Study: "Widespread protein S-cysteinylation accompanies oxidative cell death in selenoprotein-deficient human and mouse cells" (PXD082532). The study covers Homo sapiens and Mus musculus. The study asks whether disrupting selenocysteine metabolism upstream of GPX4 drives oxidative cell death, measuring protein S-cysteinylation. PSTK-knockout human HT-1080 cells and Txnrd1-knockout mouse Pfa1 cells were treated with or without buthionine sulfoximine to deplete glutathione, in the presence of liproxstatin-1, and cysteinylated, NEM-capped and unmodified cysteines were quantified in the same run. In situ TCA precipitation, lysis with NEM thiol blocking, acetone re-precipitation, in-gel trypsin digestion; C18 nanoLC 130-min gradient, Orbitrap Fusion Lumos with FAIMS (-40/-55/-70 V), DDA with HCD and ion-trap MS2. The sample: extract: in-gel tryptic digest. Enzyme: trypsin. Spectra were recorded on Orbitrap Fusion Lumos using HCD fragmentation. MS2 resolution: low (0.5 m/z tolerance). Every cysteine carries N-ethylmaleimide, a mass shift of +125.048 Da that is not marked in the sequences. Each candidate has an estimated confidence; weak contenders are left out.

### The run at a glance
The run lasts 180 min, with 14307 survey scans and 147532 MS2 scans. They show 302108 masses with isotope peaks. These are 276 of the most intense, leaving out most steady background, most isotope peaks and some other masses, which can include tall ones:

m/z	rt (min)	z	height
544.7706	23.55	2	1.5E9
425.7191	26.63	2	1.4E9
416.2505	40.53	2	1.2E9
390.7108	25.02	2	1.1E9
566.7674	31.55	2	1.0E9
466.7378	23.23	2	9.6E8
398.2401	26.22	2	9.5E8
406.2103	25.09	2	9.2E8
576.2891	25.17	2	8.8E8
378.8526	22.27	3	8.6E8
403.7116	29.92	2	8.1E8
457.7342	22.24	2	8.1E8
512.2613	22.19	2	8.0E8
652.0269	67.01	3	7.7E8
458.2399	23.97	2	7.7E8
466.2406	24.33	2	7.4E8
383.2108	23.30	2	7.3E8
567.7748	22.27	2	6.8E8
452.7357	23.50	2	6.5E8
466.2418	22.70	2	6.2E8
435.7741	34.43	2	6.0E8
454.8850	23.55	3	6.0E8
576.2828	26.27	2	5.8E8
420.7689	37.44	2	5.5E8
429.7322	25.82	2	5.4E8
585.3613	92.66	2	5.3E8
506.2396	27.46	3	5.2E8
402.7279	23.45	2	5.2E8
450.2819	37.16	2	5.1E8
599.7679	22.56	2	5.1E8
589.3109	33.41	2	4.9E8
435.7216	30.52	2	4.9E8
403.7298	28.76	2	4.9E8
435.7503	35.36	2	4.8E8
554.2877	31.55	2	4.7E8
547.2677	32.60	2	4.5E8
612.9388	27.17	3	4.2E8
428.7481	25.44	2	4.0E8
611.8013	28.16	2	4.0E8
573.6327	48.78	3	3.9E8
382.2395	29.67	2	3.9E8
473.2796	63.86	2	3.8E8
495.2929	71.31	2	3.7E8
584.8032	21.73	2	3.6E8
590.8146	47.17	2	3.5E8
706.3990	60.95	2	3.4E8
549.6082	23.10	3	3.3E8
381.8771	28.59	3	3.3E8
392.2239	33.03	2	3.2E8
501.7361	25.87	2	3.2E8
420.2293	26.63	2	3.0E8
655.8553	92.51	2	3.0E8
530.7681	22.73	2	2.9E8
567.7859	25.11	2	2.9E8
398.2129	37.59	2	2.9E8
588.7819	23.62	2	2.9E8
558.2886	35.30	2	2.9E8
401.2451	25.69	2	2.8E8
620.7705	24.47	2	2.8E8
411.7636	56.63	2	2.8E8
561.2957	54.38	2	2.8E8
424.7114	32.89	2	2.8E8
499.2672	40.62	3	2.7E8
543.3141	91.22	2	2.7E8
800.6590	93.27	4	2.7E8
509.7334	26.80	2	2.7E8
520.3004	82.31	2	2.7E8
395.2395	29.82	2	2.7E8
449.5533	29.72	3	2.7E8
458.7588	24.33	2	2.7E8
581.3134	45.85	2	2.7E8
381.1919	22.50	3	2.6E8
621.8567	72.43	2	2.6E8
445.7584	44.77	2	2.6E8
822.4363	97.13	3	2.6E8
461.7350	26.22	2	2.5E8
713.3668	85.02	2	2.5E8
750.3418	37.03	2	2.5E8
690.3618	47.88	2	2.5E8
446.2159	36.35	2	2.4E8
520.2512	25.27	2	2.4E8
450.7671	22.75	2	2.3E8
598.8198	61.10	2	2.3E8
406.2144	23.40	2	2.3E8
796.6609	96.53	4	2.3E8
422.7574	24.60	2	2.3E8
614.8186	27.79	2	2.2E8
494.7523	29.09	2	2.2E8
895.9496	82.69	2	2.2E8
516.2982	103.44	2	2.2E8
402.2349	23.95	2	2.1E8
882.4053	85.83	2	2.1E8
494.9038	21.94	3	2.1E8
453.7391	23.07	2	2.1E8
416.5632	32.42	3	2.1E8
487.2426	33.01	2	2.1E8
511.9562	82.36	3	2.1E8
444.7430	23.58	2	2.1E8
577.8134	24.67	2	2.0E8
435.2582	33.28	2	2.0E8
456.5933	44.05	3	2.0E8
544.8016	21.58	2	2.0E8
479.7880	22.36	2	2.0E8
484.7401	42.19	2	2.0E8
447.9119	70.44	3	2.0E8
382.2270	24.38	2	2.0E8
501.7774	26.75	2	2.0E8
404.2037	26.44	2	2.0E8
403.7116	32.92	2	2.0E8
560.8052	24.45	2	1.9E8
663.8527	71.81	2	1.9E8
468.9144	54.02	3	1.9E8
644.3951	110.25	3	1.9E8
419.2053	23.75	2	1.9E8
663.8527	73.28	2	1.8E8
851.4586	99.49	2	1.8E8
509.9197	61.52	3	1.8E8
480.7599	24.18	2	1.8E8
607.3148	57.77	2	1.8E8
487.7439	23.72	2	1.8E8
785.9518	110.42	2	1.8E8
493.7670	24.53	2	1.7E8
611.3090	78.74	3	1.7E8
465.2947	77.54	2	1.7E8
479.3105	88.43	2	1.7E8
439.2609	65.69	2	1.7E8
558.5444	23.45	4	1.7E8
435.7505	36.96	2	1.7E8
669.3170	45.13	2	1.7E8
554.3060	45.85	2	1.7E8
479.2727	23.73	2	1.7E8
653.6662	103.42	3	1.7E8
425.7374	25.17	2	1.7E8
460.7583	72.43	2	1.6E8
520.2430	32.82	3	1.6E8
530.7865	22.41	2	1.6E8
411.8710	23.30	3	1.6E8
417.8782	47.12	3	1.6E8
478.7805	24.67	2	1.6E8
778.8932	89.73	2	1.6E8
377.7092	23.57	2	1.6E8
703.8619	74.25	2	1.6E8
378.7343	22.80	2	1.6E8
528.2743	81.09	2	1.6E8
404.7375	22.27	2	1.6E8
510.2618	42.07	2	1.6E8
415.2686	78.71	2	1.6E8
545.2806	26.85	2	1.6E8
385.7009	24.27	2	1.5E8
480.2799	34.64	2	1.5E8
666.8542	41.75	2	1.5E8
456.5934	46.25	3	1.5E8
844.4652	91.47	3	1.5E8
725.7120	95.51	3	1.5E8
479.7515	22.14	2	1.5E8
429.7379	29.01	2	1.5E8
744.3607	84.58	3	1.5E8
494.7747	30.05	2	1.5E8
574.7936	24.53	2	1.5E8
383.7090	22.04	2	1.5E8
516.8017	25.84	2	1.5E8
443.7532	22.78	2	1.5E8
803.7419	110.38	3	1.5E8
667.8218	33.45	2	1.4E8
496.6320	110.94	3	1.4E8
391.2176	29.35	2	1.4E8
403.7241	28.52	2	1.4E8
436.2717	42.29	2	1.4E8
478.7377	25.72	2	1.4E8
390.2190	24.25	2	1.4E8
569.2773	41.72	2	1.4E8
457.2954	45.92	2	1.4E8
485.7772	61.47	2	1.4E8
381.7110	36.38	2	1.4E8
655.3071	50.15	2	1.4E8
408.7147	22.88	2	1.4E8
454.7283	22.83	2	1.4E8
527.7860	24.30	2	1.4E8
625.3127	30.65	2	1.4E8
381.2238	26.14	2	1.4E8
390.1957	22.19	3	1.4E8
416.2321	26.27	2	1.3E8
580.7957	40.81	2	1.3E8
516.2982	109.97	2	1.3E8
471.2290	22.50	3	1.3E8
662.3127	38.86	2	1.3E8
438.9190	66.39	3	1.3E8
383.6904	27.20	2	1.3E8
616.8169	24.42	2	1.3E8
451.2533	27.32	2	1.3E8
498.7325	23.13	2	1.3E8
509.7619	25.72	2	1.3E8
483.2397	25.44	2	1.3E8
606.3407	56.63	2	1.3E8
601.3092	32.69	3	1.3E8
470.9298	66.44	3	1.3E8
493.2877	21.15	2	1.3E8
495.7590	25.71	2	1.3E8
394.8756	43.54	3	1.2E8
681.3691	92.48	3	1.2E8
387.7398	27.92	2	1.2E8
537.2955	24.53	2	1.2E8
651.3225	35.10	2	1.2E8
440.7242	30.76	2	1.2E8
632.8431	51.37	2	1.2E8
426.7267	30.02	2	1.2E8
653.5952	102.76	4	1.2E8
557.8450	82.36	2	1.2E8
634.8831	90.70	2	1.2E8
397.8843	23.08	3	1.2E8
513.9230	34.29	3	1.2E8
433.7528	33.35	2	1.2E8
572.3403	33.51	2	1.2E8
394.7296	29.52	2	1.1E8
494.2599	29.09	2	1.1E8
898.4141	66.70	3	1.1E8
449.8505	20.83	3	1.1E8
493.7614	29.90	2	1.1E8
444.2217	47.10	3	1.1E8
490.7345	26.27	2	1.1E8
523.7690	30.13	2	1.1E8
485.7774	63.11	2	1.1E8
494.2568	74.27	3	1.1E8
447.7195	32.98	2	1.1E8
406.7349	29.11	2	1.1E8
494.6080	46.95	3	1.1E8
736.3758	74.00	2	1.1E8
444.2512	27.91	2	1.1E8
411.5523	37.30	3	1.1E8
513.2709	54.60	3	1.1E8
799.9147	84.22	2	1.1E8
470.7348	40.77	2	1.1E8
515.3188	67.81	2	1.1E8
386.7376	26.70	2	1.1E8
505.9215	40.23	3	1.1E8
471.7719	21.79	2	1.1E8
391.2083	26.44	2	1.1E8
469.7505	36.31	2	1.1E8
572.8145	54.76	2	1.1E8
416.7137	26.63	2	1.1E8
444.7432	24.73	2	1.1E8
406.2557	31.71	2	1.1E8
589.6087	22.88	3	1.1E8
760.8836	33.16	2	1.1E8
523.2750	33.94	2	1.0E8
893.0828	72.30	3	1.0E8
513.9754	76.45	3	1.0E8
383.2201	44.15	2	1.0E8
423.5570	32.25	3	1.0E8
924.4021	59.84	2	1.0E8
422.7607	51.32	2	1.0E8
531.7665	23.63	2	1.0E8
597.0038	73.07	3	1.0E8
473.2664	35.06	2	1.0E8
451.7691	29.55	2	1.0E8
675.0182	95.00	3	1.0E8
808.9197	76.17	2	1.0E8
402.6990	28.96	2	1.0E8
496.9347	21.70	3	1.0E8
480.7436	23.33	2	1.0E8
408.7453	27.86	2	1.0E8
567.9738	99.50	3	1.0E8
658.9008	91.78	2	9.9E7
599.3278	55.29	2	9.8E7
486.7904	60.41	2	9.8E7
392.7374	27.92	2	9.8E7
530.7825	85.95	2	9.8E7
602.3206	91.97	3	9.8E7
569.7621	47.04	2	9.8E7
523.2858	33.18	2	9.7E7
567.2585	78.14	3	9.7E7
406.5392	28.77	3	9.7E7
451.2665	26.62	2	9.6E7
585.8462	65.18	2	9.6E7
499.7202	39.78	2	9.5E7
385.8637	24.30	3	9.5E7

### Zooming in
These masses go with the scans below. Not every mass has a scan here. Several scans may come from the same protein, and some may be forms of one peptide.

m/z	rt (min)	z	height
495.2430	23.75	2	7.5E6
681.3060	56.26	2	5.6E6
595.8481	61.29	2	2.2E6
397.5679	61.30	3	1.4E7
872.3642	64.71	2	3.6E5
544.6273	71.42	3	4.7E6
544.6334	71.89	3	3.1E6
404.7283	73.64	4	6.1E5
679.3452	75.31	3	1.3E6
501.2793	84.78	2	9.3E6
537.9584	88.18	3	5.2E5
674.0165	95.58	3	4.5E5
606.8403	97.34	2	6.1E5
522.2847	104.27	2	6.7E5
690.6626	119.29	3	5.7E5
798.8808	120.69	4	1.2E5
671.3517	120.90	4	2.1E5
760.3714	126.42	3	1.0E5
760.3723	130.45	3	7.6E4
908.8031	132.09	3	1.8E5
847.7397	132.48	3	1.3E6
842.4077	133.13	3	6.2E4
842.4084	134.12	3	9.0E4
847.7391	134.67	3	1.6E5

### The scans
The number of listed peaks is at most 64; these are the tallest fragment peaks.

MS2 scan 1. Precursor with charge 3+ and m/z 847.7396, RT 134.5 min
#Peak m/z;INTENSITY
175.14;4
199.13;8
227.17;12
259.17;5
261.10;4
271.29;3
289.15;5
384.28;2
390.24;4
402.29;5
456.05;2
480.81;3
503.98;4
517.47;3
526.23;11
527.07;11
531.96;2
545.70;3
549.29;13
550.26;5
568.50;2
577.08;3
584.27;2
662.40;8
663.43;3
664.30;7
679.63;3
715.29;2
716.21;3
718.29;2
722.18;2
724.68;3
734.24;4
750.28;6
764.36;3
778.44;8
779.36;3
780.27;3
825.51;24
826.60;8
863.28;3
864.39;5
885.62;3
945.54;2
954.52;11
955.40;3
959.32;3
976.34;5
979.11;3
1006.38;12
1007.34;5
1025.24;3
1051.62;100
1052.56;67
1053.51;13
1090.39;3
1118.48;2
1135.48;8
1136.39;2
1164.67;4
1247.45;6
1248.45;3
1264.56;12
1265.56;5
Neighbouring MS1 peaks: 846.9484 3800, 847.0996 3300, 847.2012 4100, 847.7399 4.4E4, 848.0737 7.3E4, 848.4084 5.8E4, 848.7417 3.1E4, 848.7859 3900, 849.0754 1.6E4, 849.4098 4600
Top hit: [+42.0106]-VFIM[+15.9949]DNCEELIPEYLNFIR (prob. 0.85)
Annotated peaks: 175.14 y1 | 662.40 y5 | 825.51 y6 | 954.52 y7 | 1051.62 y8 | 526.23 y8 2+ | 1164.67 y9 | 289.15 b2 | 402.29 b3 | 664.30 b5 | 778.44 b6 | 1006.38 b7 | 1135.48 b8 | 1264.56 b9 | 384.28 b3-H2O | 1247.45 b9-NH3 | 261.10 a2 | 549.29 y4 or b4 | 663.43 y5 iso1 | 779.36 b6 iso1 | 826.60 y6 iso1 | 955.40 y7 iso1 | 1007.34 b7 iso1 | 1052.56 y8 iso1 | 1136.39 b8 iso1 | 1248.45 b9-NH3 iso1 | 1265.56 b9 iso1

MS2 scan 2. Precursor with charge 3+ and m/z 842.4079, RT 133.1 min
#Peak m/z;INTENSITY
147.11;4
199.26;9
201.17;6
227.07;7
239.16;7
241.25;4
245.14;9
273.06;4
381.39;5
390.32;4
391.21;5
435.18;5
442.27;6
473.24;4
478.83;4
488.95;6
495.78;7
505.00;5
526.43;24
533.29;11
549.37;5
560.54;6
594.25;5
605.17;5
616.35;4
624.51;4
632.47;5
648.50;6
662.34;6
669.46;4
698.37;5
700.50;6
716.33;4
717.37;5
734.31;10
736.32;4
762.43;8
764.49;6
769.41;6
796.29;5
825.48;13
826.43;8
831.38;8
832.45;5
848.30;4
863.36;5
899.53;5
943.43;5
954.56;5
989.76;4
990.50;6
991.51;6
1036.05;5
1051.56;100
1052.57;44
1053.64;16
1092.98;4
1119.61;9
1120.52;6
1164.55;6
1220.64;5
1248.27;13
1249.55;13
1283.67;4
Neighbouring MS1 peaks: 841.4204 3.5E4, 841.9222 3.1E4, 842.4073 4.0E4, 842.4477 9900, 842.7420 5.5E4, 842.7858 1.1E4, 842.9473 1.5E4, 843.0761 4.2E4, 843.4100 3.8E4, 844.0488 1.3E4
Against scan 1, the neutral mass is about 16.00 Da lighter. The peaks in common include scan 1's y5, y6, y7, y8, y8 2+ and y9. Moved by the same mass: scan 1's b2 to 273.06, b5 to 648.50, b6 to 762.43, b7 to 990.50, b9 to 1248.27.
Top hit: [+26.0157]-VFIM[+15.9949]DNCEELIPEYLNFIR (prob. 0.85)
Annotated peaks: 435.18 y3 | 549.37 y4 | 662.34 y5 | 825.48 y6 | 954.56 y7 | 1051.56 y8 | 526.43 y8 2+ | 1164.55 y9 | 273.06 b2 | 533.29 b4 | 648.50 b5 | 762.43 b6 | 990.50 b7 | 1248.27 b9 | 245.14 a2 | 734.31 a6 | 1119.61 b8 or b17 2+ | 826.43 y6 iso1 | 1052.57 y8 iso1

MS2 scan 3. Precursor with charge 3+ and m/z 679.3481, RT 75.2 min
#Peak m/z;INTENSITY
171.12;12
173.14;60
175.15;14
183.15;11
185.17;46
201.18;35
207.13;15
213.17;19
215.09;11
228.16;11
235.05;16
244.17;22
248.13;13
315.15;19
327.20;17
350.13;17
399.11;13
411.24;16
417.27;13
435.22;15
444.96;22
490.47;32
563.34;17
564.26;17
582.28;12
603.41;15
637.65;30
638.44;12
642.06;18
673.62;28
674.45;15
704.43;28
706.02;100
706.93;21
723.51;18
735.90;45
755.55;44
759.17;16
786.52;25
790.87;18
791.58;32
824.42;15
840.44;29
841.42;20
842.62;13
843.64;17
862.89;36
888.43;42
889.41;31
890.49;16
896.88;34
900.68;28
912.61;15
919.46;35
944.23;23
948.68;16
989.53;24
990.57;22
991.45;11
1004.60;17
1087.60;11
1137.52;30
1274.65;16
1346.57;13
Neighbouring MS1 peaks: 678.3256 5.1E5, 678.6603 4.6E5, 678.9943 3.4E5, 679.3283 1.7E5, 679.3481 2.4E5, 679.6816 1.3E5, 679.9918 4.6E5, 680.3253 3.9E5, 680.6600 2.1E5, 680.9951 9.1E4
Top hit: VLNEAVGAMM[+15.9949]YHTITLTR (prob. 0.60) or VLNEAVGAM[+15.9949]MYHTITLTR (prob. 0.35)
The site of the modification is ambiguous.
Annotated peaks for the leading candidate: 175.15 y1 | 490.47 y4 | 603.41 y5 | 704.43 y6 | 1004.60 y8 | 642.06 y10 2+ | 706.02 y12 2+ | 755.55 y13 2+ | 790.87 y14 2+ | 912.61 y16 2+ | 213.17 b2 | 327.20 b3 | 185.17 a2 | 824.42 b15 2+ or y7-NH3 | 673.62 precursor-H2O 3+

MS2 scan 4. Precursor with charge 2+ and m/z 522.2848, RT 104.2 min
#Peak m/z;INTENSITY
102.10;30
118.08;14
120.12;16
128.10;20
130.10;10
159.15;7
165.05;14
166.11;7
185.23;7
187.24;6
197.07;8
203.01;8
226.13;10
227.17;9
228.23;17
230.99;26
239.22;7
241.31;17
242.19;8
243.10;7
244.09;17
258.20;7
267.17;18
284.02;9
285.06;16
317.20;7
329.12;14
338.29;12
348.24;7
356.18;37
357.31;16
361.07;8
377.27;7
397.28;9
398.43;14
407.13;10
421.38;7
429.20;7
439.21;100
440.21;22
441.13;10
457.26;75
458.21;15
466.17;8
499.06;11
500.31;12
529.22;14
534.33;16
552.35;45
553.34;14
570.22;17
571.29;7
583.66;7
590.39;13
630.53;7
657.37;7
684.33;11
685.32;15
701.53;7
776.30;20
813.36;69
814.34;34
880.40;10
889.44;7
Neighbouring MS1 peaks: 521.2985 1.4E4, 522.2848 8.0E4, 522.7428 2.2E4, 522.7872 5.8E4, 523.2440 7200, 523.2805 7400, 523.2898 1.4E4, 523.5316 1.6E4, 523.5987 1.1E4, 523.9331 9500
Top hit: [+42.0106]-LEATINELV (prob. 0.85)
Annotated peaks: 118.08 y1 | 230.99 y2 | 285.06 b2 | 356.18 b3 | 457.26 b4 | 570.22 b5 | 684.33 b6 | 813.36 b7 | 267.17 b2-H2O | 439.21 b4-H2O | 552.35 b5-H2O | 128.10 a1 | 429.20 a4 | 440.21 b4-H2O iso1 | 458.21 b4 iso1 | 553.34 b5-H2O iso1 | 571.29 b5 iso1 | 814.34 b7 iso1

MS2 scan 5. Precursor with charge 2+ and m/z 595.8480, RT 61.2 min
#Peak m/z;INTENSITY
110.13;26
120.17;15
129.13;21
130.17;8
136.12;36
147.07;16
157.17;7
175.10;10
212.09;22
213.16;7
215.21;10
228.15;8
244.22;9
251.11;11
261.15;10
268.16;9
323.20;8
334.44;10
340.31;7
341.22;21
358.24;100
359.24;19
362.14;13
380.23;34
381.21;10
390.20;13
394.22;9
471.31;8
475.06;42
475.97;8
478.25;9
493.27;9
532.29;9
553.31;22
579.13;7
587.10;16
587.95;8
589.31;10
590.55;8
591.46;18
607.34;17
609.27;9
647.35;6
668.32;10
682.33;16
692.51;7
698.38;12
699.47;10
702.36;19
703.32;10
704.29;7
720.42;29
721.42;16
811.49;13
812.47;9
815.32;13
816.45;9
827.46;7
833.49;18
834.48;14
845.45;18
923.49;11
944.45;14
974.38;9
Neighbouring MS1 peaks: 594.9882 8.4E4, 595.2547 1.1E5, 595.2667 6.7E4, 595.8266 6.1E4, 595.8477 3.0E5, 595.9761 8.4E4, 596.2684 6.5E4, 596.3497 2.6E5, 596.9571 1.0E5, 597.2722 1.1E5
Top hit: ELHINLIPNK (prob. 0.99)
Annotated peaks: 147.07 y1 | 261.15 y2 | 358.24 y3 | 471.31 y4 | 698.38 y6 | 811.49 y7 | 475.06 y8 2+ | 380.23 b3 | 493.27 b4 | 607.34 b5 | 720.42 b6 | 833.49 b7 | 129.13 y1-H2O | 340.31 y3-H2O | 341.22 y3-NH3 | 362.14 b3-H2O | 589.31 b5-H2O | 702.36 b6-H2O | 215.21 a2 | 692.51 a6 | 587.10 precursor-H2O 2+ | 110.13 Imm-H | 359.24 y3 iso1 | 381.21 b3 iso1 | 703.32 b6-H2O iso1 | 721.42 b6 iso1 | 812.47 y7 iso1

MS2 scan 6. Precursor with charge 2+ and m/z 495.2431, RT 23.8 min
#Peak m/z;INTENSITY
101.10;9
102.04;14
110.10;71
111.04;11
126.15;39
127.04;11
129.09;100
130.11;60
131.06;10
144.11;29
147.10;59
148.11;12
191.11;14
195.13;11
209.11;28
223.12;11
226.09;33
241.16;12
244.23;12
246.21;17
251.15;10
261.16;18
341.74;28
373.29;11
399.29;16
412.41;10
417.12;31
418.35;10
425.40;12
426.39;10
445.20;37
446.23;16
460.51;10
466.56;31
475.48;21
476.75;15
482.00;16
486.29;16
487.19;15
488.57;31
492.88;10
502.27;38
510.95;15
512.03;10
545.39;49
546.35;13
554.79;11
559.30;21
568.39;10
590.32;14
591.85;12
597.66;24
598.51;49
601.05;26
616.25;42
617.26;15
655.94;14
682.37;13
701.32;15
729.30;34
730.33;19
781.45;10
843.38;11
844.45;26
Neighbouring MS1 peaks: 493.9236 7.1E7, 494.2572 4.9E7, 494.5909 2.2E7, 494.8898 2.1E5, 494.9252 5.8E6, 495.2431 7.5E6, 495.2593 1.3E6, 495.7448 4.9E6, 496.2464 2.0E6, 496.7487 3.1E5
Top hit: EGVHGGGLNK and a sodium ion in place of a proton (+21.982 Da), position not fixed by the fragments (prob. 0.90)
Annotated peaks: 147.10 y1 | 261.16 y2 | 545.39 y6 | 682.37 y7 | 341.74 y7 2+ | 781.45 y8 | 209.11 b2 | 445.20 b4 | 502.27 b5 | 559.30 b6 | 616.25 b7 | 729.30 b8 | 843.38 b9 | 129.09 y1-H2O | 191.11 b2-H2O | 486.29 precursor-H2O 2+ | 110.10 Imm-H | 546.35 y6 iso1 | 617.26 b7 iso1 | 730.33 b8 iso1

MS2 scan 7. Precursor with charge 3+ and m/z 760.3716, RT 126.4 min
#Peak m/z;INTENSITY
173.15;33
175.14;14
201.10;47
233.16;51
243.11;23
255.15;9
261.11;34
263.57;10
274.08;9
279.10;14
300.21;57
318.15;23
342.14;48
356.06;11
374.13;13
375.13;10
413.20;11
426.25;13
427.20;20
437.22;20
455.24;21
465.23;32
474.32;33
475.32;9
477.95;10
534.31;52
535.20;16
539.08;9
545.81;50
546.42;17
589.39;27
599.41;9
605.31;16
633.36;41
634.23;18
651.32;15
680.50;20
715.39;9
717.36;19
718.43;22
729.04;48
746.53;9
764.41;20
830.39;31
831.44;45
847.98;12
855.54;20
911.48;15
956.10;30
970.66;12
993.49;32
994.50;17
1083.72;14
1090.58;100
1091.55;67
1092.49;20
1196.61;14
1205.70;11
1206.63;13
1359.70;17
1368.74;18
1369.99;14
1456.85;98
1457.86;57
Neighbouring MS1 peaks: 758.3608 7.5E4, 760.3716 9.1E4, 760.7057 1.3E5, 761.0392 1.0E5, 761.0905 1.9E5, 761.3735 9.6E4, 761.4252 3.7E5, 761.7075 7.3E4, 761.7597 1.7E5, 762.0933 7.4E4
Top hit: [+42.0106]-AFGFSVIFYDPYLQDGIER (prob. 0.80)
Annotated peaks: 175.14 y1 | 474.32 y4 | 589.39 y5 | 717.36 y6 | 830.39 y7 | 993.49 y8 | 1090.58 y9 | 545.81 y9 2+ | 1205.70 y10 | 1368.74 y11 | 1083.72 y18 2+ | 261.11 b2 | 318.15 b3 | 465.23 b4 | 651.32 b6 | 764.41 b7 | 911.48 b8 | 855.54 y14-H2O 2+ | 243.11 b2-H2O | 300.21 b3-H2O | 534.31 b5-H2O | 633.36 b6-H2O | 233.16 a2 | 437.22 a4 | 475.32 y4 iso1 | 535.20 b5-H2O iso1 | 634.23 b6-H2O iso1 | 994.50 y8 iso1 | 1091.55 y9 iso1

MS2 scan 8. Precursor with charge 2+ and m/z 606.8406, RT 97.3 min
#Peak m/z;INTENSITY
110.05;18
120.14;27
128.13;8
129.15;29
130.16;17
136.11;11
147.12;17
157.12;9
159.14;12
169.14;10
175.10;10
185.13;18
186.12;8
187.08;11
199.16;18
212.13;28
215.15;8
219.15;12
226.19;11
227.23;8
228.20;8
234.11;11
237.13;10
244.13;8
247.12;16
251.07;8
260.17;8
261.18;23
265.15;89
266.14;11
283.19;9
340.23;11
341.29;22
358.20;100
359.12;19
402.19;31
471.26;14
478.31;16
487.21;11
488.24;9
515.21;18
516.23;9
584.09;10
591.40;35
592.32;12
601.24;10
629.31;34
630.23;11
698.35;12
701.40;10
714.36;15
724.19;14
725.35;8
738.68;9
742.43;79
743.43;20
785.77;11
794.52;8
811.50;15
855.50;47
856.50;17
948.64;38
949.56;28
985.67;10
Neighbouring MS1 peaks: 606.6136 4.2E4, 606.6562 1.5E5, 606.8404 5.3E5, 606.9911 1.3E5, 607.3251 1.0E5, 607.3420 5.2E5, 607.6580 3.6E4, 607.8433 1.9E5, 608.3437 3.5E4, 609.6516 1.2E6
Relative to scan 5, this peptide measures about 21.99 Da heavier. The peaks in common include that scan's y1, y2, y3, y4, y6 and y7. Shifted by that mass: that scan's b3 to 402.19, b4 to 515.21, b5 to 629.31, b6 to 742.43, b7 to 855.50.
Top hit: ELHINLIPNK, carrying a sodium ion in place of a proton (+21.982 Da) at an undetermined site (prob. 0.90)
Annotated peaks: 147.12 y1 | 261.18 y2 | 358.20 y3 | 471.26 y4 | 698.35 y6 | 811.50 y7 | 948.64 y8 | 265.15 b2 | 402.19 b3 | 515.21 b4 | 629.31 b5 | 742.43 b6 | 855.50 b7 | 129.15 y1-H2O | 244.13 y2-NH3 | 340.23 y3-H2O | 794.52 y7-NH3 | 247.12 b2-H2O | 237.13 a2 | 487.21 a4 | 714.36 a6 | 110.05 Imm-H | 359.12 y3 iso1 | 516.23 b4 iso1 | 630.23 b5 iso1 | 743.43 b6 iso1 | 856.50 b7 iso1 | 949.56 y8 iso1

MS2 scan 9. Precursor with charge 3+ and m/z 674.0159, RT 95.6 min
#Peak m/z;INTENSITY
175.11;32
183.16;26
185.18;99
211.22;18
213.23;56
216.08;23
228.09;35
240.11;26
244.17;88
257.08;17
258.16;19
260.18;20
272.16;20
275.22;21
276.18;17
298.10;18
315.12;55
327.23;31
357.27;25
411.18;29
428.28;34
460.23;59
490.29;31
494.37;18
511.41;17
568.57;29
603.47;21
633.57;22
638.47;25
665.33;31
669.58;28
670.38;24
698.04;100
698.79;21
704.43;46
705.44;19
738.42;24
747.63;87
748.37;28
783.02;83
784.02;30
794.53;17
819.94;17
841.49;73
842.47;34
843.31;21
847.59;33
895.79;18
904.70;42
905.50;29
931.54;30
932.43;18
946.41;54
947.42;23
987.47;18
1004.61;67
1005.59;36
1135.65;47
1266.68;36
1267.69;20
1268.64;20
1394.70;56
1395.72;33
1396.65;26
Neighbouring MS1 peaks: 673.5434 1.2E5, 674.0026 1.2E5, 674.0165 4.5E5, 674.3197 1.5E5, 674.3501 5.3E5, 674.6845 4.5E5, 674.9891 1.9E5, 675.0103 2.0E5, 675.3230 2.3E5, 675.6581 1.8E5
Top hit: VLNEAVGAMMYHTITLTR (prob. 0.99)
Annotated peaks: 175.11 y1 | 276.18 y2 | 490.29 y4 | 603.47 y5 | 704.43 y6 | 841.49 y7 | 1004.61 y8 | 1135.65 y9 | 568.57 y9 2+ | 1266.68 y10 | 669.58 y11 2+ | 1394.70 y12 | 698.04 y12 2+ | 747.63 y13 2+ | 783.02 y14 2+ | 847.59 y15 2+ | 904.70 y16 2+ | 213.23 b2 | 327.23 b3 | 258.16 y2-H2O | 987.47 y8-NH3 | 738.42 y13-H2O 2+ | 185.18 a2 | 705.44 y6 iso1 | 842.47 y7 iso1 | 1005.59 y8 iso1 | 1267.69 y10 iso1 | 1395.72 y12 iso1

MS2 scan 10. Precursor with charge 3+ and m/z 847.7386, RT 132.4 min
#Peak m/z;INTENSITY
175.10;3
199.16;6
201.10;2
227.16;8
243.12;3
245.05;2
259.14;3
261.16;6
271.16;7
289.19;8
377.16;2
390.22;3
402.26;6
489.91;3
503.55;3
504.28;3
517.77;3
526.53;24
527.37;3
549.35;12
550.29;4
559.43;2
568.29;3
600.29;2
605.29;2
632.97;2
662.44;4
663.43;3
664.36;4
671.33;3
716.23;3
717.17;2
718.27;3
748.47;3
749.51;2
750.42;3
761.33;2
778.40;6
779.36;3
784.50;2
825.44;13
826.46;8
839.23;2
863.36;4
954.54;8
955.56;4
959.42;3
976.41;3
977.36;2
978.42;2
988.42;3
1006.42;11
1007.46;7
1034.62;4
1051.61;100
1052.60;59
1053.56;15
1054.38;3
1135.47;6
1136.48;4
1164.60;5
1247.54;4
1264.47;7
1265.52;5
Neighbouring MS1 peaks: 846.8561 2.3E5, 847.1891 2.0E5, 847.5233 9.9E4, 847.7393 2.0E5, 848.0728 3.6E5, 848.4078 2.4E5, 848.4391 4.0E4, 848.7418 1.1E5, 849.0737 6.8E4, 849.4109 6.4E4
The same precursor as scan 1, but 2 min earlier. Recurring here: that scan's b9, y1, y5, y6, y7, y8, y8 2+ and y9.
Top hit: [+42.0106]-VFIM[+15.9949]DNCEELIPEYLNFIR (prob. 0.85)
Annotated peaks: 175.10 y1 | 662.44 y5 | 825.44 y6 | 954.54 y7 | 1051.61 y8 | 526.53 y8 2+ | 1164.60 y9 | 289.19 b2 | 402.26 b3 | 664.36 b5 | 778.40 b6 | 1006.42 b7 | 1135.47 b8 | 1264.47 b9 | 632.97 b9 2+ | 761.33 b6-NH3 | 261.16 a2 | 750.42 a6 | 549.35 y4 or b4 | 779.36 b6 iso1 | 826.46 y6 iso1 | 955.56 y7 iso1 | 1007.46 b7 iso1 | 1052.60 y8 iso1 | 1136.48 b8 iso1 | 1265.52 b9 iso1

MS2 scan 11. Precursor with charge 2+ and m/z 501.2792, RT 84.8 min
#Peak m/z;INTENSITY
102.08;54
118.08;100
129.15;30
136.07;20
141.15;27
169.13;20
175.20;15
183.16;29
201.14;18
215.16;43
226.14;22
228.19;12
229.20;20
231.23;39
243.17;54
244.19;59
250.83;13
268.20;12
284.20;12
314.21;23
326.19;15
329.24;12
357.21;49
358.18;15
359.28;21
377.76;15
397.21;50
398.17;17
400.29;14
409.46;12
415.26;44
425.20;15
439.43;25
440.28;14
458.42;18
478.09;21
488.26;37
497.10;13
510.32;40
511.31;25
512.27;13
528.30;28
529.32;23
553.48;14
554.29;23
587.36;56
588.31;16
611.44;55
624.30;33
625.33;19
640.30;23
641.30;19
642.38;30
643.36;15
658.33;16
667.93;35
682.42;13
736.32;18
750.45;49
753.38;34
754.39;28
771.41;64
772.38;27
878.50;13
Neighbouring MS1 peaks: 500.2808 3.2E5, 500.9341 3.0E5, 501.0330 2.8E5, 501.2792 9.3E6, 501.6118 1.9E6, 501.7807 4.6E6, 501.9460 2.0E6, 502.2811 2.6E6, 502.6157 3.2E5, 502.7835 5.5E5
Relative to scan 4, the neutral mass is about 42.01 Da lighter. Shared peaks include scan 4's y1 and y2. Moved by the same mass: that scan's b2 to 243.17, b3 to 314.21, b4 to 415.26, b5 to 528.30, b6 to 642.38.
Top hit: LEATINELV (prob. 0.99)
Annotated peaks: 118.08 y1 | 231.23 y2 | 587.36 y5 | 243.17 b2 | 314.21 b3 | 415.26 b4 | 528.30 b5 | 642.38 b6 | 771.41 b7 | 397.21 b4-H2O | 510.32 b5-H2O | 753.38 b7-H2O | 215.16 a2 | 398.17 b4-H2O iso1 | 588.31 y5 iso1 | 643.36 b6 iso1 | 772.38 b7 iso1

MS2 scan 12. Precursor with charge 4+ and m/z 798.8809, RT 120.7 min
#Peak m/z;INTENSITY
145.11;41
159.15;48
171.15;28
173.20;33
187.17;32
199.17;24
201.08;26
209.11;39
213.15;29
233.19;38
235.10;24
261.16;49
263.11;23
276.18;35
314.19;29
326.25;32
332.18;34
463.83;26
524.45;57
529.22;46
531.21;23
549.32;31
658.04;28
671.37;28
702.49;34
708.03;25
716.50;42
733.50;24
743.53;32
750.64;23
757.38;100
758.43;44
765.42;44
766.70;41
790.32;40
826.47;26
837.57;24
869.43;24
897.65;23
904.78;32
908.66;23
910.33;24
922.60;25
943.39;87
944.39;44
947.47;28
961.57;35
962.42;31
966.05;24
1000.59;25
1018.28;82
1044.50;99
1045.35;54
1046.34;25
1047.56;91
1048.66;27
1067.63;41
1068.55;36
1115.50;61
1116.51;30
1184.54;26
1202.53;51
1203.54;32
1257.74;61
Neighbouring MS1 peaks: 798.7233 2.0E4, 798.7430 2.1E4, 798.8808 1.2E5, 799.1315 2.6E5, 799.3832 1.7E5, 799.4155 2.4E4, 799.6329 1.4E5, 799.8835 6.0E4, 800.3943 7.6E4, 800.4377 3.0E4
Top hit: TAFQEALDAAGDKLVVVDFSATWCGPCK (prob. 0.90)
Annotated peaks: 529.22 y4 | 757.38 y5 | 943.39 y6 | 1044.50 y7 | 1115.50 y8 | 1202.53 y9 | 173.20 b2 | 947.47 b9 | 716.50 b14 2+ | 922.60 b18 2+ | 1184.54 y9-H2O | 1000.59 b10-H2O | 145.11 a2 | 159.15 Imm-W | 758.43 y5 iso1 | 944.39 y6 iso1 | 1045.35 y7 iso1 | 1116.51 y8 iso1 | 1203.54 y9 iso1

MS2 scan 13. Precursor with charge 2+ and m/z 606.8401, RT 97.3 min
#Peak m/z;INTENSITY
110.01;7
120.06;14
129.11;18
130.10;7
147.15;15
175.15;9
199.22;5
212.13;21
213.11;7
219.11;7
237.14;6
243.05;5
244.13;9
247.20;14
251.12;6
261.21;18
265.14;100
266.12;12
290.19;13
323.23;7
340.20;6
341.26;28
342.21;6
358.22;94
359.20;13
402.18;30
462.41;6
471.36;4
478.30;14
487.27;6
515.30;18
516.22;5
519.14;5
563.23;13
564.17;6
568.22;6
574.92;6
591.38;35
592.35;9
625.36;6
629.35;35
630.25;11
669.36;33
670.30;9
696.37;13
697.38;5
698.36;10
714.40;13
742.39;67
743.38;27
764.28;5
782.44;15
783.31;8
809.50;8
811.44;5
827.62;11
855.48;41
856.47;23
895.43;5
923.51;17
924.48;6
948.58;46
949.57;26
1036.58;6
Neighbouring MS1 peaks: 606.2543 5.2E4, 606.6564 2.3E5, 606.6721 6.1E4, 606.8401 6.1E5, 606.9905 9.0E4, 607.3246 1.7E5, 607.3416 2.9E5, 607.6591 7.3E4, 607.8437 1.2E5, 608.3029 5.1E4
The same precursor as scan 8 and at about the same time. Recurring here: that scan's b7, y1, y2, y3, y4, y6, y7 and y8.
Top hit: ELHINLIPNK, carrying a sodium ion in place of a proton (+21.982 Da) at an undetermined site (prob. 0.90)
Annotated peaks: 147.15 y1 | 261.21 y2 | 358.22 y3 | 471.36 y4 | 698.36 y6 | 811.44 y7 | 948.58 y8 | 265.14 b2 | 402.18 b3 | 515.30 b4 | 629.35 b5 | 742.39 b6 | 855.48 b7 | 129.11 y1-H2O | 244.13 y2-NH3 | 340.20 y3-H2O | 247.20 b2-H2O | 237.14 a2 | 487.27 a4 | 714.40 a6 | 110.01 Imm-H | 359.20 y3 iso1 | 516.22 b4 iso1 | 630.25 b5 iso1 | 743.38 b6 iso1 | 856.47 b7 iso1 | 949.57 y8 iso1

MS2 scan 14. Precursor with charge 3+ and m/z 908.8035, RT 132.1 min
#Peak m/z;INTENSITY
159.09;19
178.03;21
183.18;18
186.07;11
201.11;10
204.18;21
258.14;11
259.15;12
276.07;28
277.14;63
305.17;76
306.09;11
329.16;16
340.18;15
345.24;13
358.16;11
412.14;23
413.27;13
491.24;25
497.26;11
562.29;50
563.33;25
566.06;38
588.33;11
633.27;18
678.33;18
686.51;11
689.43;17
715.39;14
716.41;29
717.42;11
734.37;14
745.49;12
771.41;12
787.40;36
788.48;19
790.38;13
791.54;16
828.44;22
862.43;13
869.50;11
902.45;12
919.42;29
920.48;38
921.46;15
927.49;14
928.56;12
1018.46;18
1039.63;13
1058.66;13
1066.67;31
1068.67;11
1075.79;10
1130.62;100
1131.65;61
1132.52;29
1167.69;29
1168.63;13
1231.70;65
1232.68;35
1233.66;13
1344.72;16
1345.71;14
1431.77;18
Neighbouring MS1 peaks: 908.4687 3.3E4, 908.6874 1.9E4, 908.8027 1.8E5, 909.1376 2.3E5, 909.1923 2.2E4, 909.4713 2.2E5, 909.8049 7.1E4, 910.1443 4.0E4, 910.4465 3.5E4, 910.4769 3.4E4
Top hit: [+42.0106]-YVWAATAGGVFQSITPIEIDM[+15.9949]IVGK (prob. 0.90)
Annotated peaks: 204.18 y2 | 563.33 y5 | 678.33 y6 | 791.54 y7 | 920.48 y8 | 1130.62 y10 | 566.06 y10 2+ | 1231.70 y11 | 1344.72 y12 | 1431.77 y13 | 305.17 b2 | 491.24 b3 | 562.29 b4 | 633.27 b5 | 734.37 b6 | 862.43 b8 | 919.42 b9 | 1018.46 b10 | 186.07 y2-H2O | 771.41 y14-H2O 2+ | 787.40 b7-H2O | 178.03 a1 | 277.14 a2 | 716.41 y13 2+ or b6-H2O | 902.45 y8-H2O or b9-NH3 | 159.09 Imm-W | 788.48 b7-H2O iso1 | 921.46 y8 iso1 | 1131.65 y10 iso1 | 1232.68 y11 iso1 | 1345.71 y12 iso1

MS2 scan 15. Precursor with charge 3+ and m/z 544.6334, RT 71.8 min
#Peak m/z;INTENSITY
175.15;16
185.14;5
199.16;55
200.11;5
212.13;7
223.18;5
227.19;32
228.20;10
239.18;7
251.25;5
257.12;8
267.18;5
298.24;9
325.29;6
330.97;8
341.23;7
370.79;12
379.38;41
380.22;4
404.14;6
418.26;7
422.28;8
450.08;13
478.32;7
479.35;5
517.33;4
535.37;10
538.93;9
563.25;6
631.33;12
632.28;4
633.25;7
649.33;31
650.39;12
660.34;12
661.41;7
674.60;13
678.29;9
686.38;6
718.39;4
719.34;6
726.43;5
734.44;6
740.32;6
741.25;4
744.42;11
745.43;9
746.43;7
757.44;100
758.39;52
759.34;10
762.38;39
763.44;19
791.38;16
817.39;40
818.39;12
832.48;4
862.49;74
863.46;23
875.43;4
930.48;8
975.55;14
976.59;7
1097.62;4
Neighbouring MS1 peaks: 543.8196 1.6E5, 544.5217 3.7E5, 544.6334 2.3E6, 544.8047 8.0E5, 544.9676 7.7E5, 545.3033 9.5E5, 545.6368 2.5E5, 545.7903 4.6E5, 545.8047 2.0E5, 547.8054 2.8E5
Top hit: [+42.0106]-ELHINLIPNKQDR (prob. 0.75)
Annotated peaks: 175.15 y1 | 418.26 y3 | 660.34 y5 | 757.44 y6 | 379.38 y6 2+ | 1097.62 y9 | 674.60 y11 2+ | 450.08 y11 3+ | 422.28 b3 | 535.37 b4 | 649.33 b5 | 325.29 b5 2+ | 762.38 b6 | 875.43 b7 | 267.18 b2-H2O | 517.33 b4-H2O | 631.33 b5-H2O | 744.42 b6-H2O | 257.12 a2 | 538.93 precursor-H2O 3+ | 650.39 b5 iso1 | 661.41 y5 iso1 | 758.39 y6 iso1 | 763.44 b6 iso1

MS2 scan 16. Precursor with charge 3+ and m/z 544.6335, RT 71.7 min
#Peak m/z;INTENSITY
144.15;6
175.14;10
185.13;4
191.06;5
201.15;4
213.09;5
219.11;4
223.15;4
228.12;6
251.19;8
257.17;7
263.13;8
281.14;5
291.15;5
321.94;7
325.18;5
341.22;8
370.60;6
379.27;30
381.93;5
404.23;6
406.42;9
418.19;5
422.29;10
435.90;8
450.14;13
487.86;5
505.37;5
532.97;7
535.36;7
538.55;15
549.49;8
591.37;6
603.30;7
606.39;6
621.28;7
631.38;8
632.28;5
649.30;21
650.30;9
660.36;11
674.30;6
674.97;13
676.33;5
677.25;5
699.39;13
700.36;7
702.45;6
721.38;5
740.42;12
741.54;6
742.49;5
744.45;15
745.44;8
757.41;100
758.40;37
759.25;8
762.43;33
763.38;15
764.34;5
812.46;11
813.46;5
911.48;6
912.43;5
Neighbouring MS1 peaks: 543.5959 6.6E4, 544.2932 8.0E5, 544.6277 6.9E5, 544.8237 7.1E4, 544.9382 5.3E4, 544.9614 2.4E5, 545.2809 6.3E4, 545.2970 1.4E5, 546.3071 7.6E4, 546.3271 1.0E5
Top hit: [+42.0106]-ELHINLIPNKQDR (prob. 0.85)
Annotated peaks: 175.14 y1 | 418.19 y3 | 660.36 y5 | 757.41 y6 | 379.27 y6 2+ | 435.90 y7 2+ | 549.49 y9 2+ | 450.14 y11 3+ | 422.29 b3 | 649.30 b5 | 762.43 b6 | 740.42 y6-NH3 | 631.38 b5-H2O | 744.45 b6-H2O | 144.15 a1 | 257.17 a2 | 538.55 precursor-H2O 3+ | 650.30 b5 iso1 | 741.54 y6-NH3 iso1 | 745.44 b6-H2O iso1 | 758.40 y6 iso1 | 763.38 b6 iso1

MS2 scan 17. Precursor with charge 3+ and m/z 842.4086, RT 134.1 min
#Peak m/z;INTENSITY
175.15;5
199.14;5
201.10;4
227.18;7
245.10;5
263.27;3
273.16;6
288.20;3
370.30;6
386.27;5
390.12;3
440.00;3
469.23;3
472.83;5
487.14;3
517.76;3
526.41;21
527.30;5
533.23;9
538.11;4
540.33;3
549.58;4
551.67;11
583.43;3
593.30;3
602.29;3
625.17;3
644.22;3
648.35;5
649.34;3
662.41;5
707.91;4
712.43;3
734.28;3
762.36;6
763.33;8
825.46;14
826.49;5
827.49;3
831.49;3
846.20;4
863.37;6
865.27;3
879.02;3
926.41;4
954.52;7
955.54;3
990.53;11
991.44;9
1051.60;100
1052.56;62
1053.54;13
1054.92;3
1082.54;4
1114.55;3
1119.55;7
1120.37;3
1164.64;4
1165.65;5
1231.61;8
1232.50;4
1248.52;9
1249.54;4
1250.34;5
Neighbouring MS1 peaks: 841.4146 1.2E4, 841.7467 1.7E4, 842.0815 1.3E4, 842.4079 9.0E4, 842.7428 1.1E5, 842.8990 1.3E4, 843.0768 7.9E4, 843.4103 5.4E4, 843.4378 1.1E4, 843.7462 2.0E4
Same precursor as scan 2. The peaks in common include scan 2's b7, b9, y5, y6, y7, y8, y8 2+ and y9.
Top hit: [+26.0157]-VFIM[+15.9949]DNCEELIPEYLNFIR (prob. 0.90)
Annotated peaks: 175.15 y1 | 288.20 y2 | 662.41 y5 | 825.46 y6 | 954.52 y7 | 1051.60 y8 | 526.41 y8 2+ | 1164.64 y9 | 273.16 b2 | 386.27 b3 | 533.23 b4 | 648.35 b5 | 762.36 b6 | 990.53 b7 | 1248.52 b9 | 245.10 a2 | 826.49 y6 iso1 | 955.54 y7 iso1 | 991.44 b7 iso1 | 1052.56 y8 iso1 | 1249.54 b9 iso1

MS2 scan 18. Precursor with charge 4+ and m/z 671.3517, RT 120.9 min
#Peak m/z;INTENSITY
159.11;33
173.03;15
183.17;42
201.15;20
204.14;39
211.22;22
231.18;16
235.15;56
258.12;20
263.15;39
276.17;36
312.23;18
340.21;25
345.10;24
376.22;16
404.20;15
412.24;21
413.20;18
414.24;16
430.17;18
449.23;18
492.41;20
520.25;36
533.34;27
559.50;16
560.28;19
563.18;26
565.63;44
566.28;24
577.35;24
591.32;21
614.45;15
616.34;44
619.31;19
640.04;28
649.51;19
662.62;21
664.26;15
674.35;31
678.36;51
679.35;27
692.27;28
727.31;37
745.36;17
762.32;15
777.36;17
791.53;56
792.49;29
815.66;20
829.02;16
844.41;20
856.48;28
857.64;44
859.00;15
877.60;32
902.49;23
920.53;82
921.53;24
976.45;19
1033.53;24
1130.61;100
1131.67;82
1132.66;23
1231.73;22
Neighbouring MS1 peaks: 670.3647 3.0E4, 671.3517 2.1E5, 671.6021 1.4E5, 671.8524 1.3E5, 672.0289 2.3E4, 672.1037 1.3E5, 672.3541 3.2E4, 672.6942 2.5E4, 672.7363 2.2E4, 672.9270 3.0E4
Relative to scan 14, the neutral mass is about 42.01 Da lighter. Recurring here: that scan's y2, y5, y6, y7, y8, y10 and y11. Shifted by that mass: that scan's b2 to 263.15, b3 to 449.23, b4 to 520.25, b5 to 591.32, b6 to 692.27.
Top hit: YVWAATAGGVFQSITPIEIDM[+15.9949]IVGK (prob. 0.99)
Annotated peaks: 204.14 y2 | 563.18 y5 | 678.36 y6 | 791.53 y7 | 920.53 y8 | 1033.53 y9 | 1130.61 y10 | 1231.73 y11 | 616.34 y11 2+ | 263.15 b2 | 449.23 b3 | 520.25 b4 | 591.32 b5 | 692.27 b6 | 976.45 b10 | 777.36 b15 2+ | 902.49 y8-H2O | 674.35 b6-H2O | 745.36 b7-H2O | 235.15 a2 | 159.11 Imm-W | 679.35 y6 iso1 | 792.49 y7 iso1 | 921.53 y8 iso1 | 1131.67 y10 iso1

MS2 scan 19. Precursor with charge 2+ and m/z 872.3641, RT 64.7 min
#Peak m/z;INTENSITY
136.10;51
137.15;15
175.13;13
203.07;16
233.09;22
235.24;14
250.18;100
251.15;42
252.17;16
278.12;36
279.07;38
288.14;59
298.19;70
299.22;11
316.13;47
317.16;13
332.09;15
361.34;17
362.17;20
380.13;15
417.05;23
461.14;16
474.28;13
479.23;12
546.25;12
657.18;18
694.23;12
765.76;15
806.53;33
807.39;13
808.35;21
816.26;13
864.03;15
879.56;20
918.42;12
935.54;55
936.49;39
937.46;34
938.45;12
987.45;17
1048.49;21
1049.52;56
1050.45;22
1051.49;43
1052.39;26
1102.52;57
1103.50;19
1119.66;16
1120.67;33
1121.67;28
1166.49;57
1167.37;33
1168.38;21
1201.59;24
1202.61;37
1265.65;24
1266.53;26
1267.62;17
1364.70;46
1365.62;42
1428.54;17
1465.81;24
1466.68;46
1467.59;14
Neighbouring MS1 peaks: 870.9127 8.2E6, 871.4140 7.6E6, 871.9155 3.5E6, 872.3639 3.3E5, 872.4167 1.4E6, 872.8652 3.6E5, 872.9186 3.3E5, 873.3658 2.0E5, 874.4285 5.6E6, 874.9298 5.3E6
Top hit: DSLYVDGDCTM[+15.9949]DIR (prob. 0.98)
Annotated peaks: 879.56 y6 | 1051.49 y8 | 1166.49 y9 | 1265.65 y10 | 1428.54 y11 | 203.07 b2 | 316.13 b3 | 479.23 b4 | 298.19 b3-H2O | 461.14 b4-H2O | 175.13 y1 or a2 | 288.14 y2 or a3 | 136.10 Imm-Y | 1052.39 y8 iso1 | 1167.37 y9 iso1

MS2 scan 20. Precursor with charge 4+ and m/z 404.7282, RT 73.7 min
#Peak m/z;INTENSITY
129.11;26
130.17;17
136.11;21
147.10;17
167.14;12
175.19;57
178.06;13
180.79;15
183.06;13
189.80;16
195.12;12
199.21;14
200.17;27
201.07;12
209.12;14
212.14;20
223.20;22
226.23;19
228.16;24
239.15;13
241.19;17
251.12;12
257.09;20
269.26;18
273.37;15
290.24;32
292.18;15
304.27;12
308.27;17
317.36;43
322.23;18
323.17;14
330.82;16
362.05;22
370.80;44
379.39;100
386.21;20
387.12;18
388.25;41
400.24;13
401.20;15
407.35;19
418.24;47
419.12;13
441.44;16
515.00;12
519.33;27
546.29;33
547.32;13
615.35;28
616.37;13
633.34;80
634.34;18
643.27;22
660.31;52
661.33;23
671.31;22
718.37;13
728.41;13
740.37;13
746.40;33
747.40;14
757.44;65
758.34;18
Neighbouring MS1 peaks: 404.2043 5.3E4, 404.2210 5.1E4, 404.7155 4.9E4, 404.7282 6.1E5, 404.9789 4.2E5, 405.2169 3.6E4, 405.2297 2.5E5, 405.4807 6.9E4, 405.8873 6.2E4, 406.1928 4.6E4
Relative to scan 16, the neutral mass is about 15.99 Da lighter. Recurring here: scan 16's y1, y3, y5, y6 and y6 2+. Moved by the same mass: scan 16's b5 to 633.34, b6 to 746.40.
Top hit: [+26.0157]-ELHINLIPNKQDR (prob. 0.75)
Annotated peaks: 175.19 y1 | 290.24 y2 | 418.24 y3 | 546.29 y4 | 660.31 y5 | 757.44 y6 | 379.39 y6 2+ | 269.26 b2 | 519.33 b4 | 633.34 b5 | 317.36 b5 2+ | 746.40 b6 | 401.20 y3-NH3 | 251.12 b2-H2O | 388.25 b3-H2O | 615.35 b5-H2O | 728.41 b6-H2O | 241.19 a2 | 419.12 y3 iso1 | 547.32 y4 iso1 | 634.34 b5 iso1 | 661.33 y5 iso1 | 747.40 b6 iso1 | 758.34 y6 iso1

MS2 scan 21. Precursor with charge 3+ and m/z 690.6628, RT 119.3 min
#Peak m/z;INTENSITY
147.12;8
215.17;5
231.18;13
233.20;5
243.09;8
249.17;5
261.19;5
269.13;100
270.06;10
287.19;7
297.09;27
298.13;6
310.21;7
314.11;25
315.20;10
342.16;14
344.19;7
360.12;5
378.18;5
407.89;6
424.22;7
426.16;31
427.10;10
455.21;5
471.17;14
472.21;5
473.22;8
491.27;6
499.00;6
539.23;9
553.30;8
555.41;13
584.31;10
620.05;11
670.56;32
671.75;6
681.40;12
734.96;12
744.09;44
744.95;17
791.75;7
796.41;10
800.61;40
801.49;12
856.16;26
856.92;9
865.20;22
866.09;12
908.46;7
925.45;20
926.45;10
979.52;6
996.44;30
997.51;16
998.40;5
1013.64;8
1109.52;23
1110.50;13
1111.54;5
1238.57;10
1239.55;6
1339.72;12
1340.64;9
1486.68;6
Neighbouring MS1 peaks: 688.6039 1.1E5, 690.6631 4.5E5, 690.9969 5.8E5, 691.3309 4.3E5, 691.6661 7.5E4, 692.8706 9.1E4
Top hit: CLELFTELAEDKENYK (prob. 0.99)
Annotated peaks: 147.12 y1 | 310.21 y2 | 424.22 y3 | 553.30 y4 | 681.40 y5 | 796.41 y6 | 925.45 y7 | 996.44 y8 | 499.00 y8 2+ | 1109.52 y9 | 555.41 y9 2+ | 1238.57 y10 | 620.05 y10 2+ | 1339.72 y11 | 670.56 y11 2+ | 1486.68 y12 | 744.09 y12 2+ | 800.61 y13 2+ | 865.20 y14 2+ | 342.16 b2 | 471.17 b3 | 584.31 b4 | 908.46 y7-NH3 | 979.52 y8-NH3 | 734.96 y12-H2O 2+ | 856.16 y14-H2O 2+ | 314.11 a2 | 472.21 b3 iso1 | 926.45 y7 iso1 | 997.51 y8 iso1 | 1110.50 y9 iso1 | 1239.55 y10 iso1 | 1340.64 y11 iso1

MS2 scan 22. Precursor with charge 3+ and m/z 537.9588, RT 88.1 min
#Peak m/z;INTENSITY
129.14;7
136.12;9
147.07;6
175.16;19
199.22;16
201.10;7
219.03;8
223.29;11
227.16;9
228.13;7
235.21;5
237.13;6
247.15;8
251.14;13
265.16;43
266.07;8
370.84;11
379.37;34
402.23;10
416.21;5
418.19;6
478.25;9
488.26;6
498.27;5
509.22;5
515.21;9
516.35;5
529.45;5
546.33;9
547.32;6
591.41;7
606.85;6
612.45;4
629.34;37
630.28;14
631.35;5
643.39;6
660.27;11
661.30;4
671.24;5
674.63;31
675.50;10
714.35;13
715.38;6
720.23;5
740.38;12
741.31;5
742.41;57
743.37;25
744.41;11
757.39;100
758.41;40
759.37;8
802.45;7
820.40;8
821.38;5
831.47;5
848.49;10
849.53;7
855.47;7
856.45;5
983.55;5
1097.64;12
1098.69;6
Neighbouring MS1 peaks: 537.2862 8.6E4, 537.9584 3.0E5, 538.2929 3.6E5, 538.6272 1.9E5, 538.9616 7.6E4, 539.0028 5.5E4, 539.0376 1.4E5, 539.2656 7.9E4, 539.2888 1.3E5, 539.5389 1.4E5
Against scan 8, the neutral mass is about 399.19 Da heavier. Shared peaks include scan 8's b2, b3, b4, b5, b6 and b7. Moved by the same mass: that scan's y1 to 546.33 (y4 here), y2 to 660.27 (y5 here), y3 to 757.39 (y6 here), y6 to 1097.64 (y9 here).
Top hit: ELHINLIPNKQDR with a sodium ion in place of a proton (+21.982 Da) (unlocalised) (prob. 0.90)
Annotated peaks: 175.16 y1 | 418.19 y3 | 546.33 y4 | 660.27 y5 | 757.39 y6 | 379.37 y6 2+ | 983.55 y8 | 1097.64 y9 | 674.63 y11 2+ | 265.16 b2 | 402.23 b3 | 515.21 b4 | 629.34 b5 | 742.41 b6 | 855.47 b7 | 643.39 y5-NH3 | 740.38 y6-NH3 | 247.15 b2-H2O | 237.13 a2 | 630.28 b5 iso1 | 661.30 y5 iso1 | 741.31 y6-NH3 iso1 | 743.37 b6 iso1 | 758.41 y6 iso1 | 1098.69 y9 iso1

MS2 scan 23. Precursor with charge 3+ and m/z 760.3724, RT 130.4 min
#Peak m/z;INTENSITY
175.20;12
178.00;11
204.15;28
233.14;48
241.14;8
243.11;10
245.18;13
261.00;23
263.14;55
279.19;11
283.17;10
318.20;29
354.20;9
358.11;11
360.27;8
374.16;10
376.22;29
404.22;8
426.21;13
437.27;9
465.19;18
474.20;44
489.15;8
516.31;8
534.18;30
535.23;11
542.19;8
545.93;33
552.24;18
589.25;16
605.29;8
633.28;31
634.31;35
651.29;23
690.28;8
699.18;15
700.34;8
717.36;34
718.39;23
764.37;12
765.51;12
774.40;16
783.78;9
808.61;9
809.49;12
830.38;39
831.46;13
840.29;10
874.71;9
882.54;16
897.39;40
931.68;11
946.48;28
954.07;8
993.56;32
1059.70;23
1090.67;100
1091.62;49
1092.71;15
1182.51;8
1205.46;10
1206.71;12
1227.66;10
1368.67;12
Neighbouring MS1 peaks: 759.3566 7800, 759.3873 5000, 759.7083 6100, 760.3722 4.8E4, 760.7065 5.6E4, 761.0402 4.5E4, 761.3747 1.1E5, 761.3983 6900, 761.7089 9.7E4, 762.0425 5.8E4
Top hit: [+42.0106]-AFGFSVIFYDPYLQDGIER (prob. 0.85)
Annotated peaks: 175.20 y1 | 474.20 y4 | 589.25 y5 | 717.36 y6 | 830.38 y7 | 993.56 y8 | 1090.67 y9 | 545.93 y9 2+ | 1205.46 y10 | 1368.67 y11 | 261.00 b2 | 318.20 b3 | 465.19 b4 | 552.24 b5 | 651.29 b6 | 764.37 b7 | 243.11 b2-H2O | 534.18 b5-H2O | 633.28 b6-H2O | 233.14 a2 | 535.23 b5-H2O iso1 | 831.46 y7 iso1 | 1091.62 y9 iso1

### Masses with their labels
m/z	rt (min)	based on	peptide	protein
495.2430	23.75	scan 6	EGVHGGGLNK, carrying a sodium ion in place of a proton (+21.982 Da) at an undetermined site	PFN2
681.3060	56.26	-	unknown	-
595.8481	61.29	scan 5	ELHINLIPNK	HSP90AA1 (or a close relative)
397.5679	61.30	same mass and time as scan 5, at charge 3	ELHINLIPNK	HSP90AA1 (or a close relative)
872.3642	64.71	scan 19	DSLYVDGDCTM[+15.9949]DIR	PFN2
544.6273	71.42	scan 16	[+42.0106]-ELHINLIPNKQDR	HSP90AA1
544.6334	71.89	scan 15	[+42.0106]-ELHINLIPNKQDR (uncertain)	HSP90AA1, if the peptide is right
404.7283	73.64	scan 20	[+26.0157]-ELHINLIPNKQDR (uncertain)	HSP90AA1, if the peptide is right
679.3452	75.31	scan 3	VLNEAVGAMM[+15.9949]YHTITLTR (site uncertain)	CTBP2
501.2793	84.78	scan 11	LEATINELV	TXN
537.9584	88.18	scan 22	ELHINLIPNKQDR + a sodium ion in place of a proton (+21.982 Da) (site open)	HSP90AA1
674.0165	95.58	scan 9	VLNEAVGAMMYHTITLTR	CTBP2
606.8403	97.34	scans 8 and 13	ELHINLIPNK, carrying a sodium ion in place of a proton (+21.982 Da) at an undetermined site	HSP90AA1 (or a close relative)
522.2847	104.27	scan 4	[+42.0106]-LEATINELV	TXN
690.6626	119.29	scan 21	CLELFTELAEDKENYK	HSP90AA1
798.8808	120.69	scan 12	TAFQEALDAAGDKLVVVDFSATWCGPCK	TXN
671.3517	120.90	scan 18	YVWAATAGGVFQSITPIEIDM[+15.9949]IVGK	PFN2
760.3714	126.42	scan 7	[+42.0106]-AFGFSVIFYDPYLQDGIER (uncertain)	CTBP2, if the peptide is right
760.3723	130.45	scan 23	[+42.0106]-AFGFSVIFYDPYLQDGIER	CTBP2
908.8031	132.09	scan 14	[+42.0106]-YVWAATAGGVFQSITPIEIDM[+15.9949]IVGK	PFN2
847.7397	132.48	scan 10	[+42.0106]-VFIM[+15.9949]DNCEELIPEYLNFIR	HSP90AA1
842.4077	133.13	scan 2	[+26.0157]-VFIM[+15.9949]DNCEELIPEYLNFIR	HSP90AA1
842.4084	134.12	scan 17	[+26.0157]-VFIM[+15.9949]DNCEELIPEYLNFIR	HSP90AA1
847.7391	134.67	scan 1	[+42.0106]-VFIM[+15.9949]DNCEELIPEYLNFIR	HSP90AA1

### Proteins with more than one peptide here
- Scans 1, 2, 5, 8, 10, 13, 16, 17, 21 and 22: 4 peptides of Heat shock protein HSP 90-alpha (HSP90AA1, P07900, Homo sapiens). These scans cover residues 75-87, 368-386 and 420-435 of its 732 residues. 1 of the peptides could also come from a close relative. Scans 15 and 20 may belong here too.
- Scans 3, 9 and 23: 2 peptides of C-terminal-binding protein 2 (CTBP2, P56545, Homo sapiens). These scans cover residues 72-89 and 201-219 of its 445 residues. Scan 7 may belong here too.
- Scans 4, 11 and 12: 2 peptides of Thioredoxin (TXN, P10599, Homo sapiens). These scans cover residues 9-36 and 97-105 of its 105 residues.
- Scans 6, 14, 18 and 19: 3 peptides of Profilin-2 (PFN2, P35080, Homo sapiens). These scans cover residues 30-54, 76-89 and 117-126 of its 140 residues.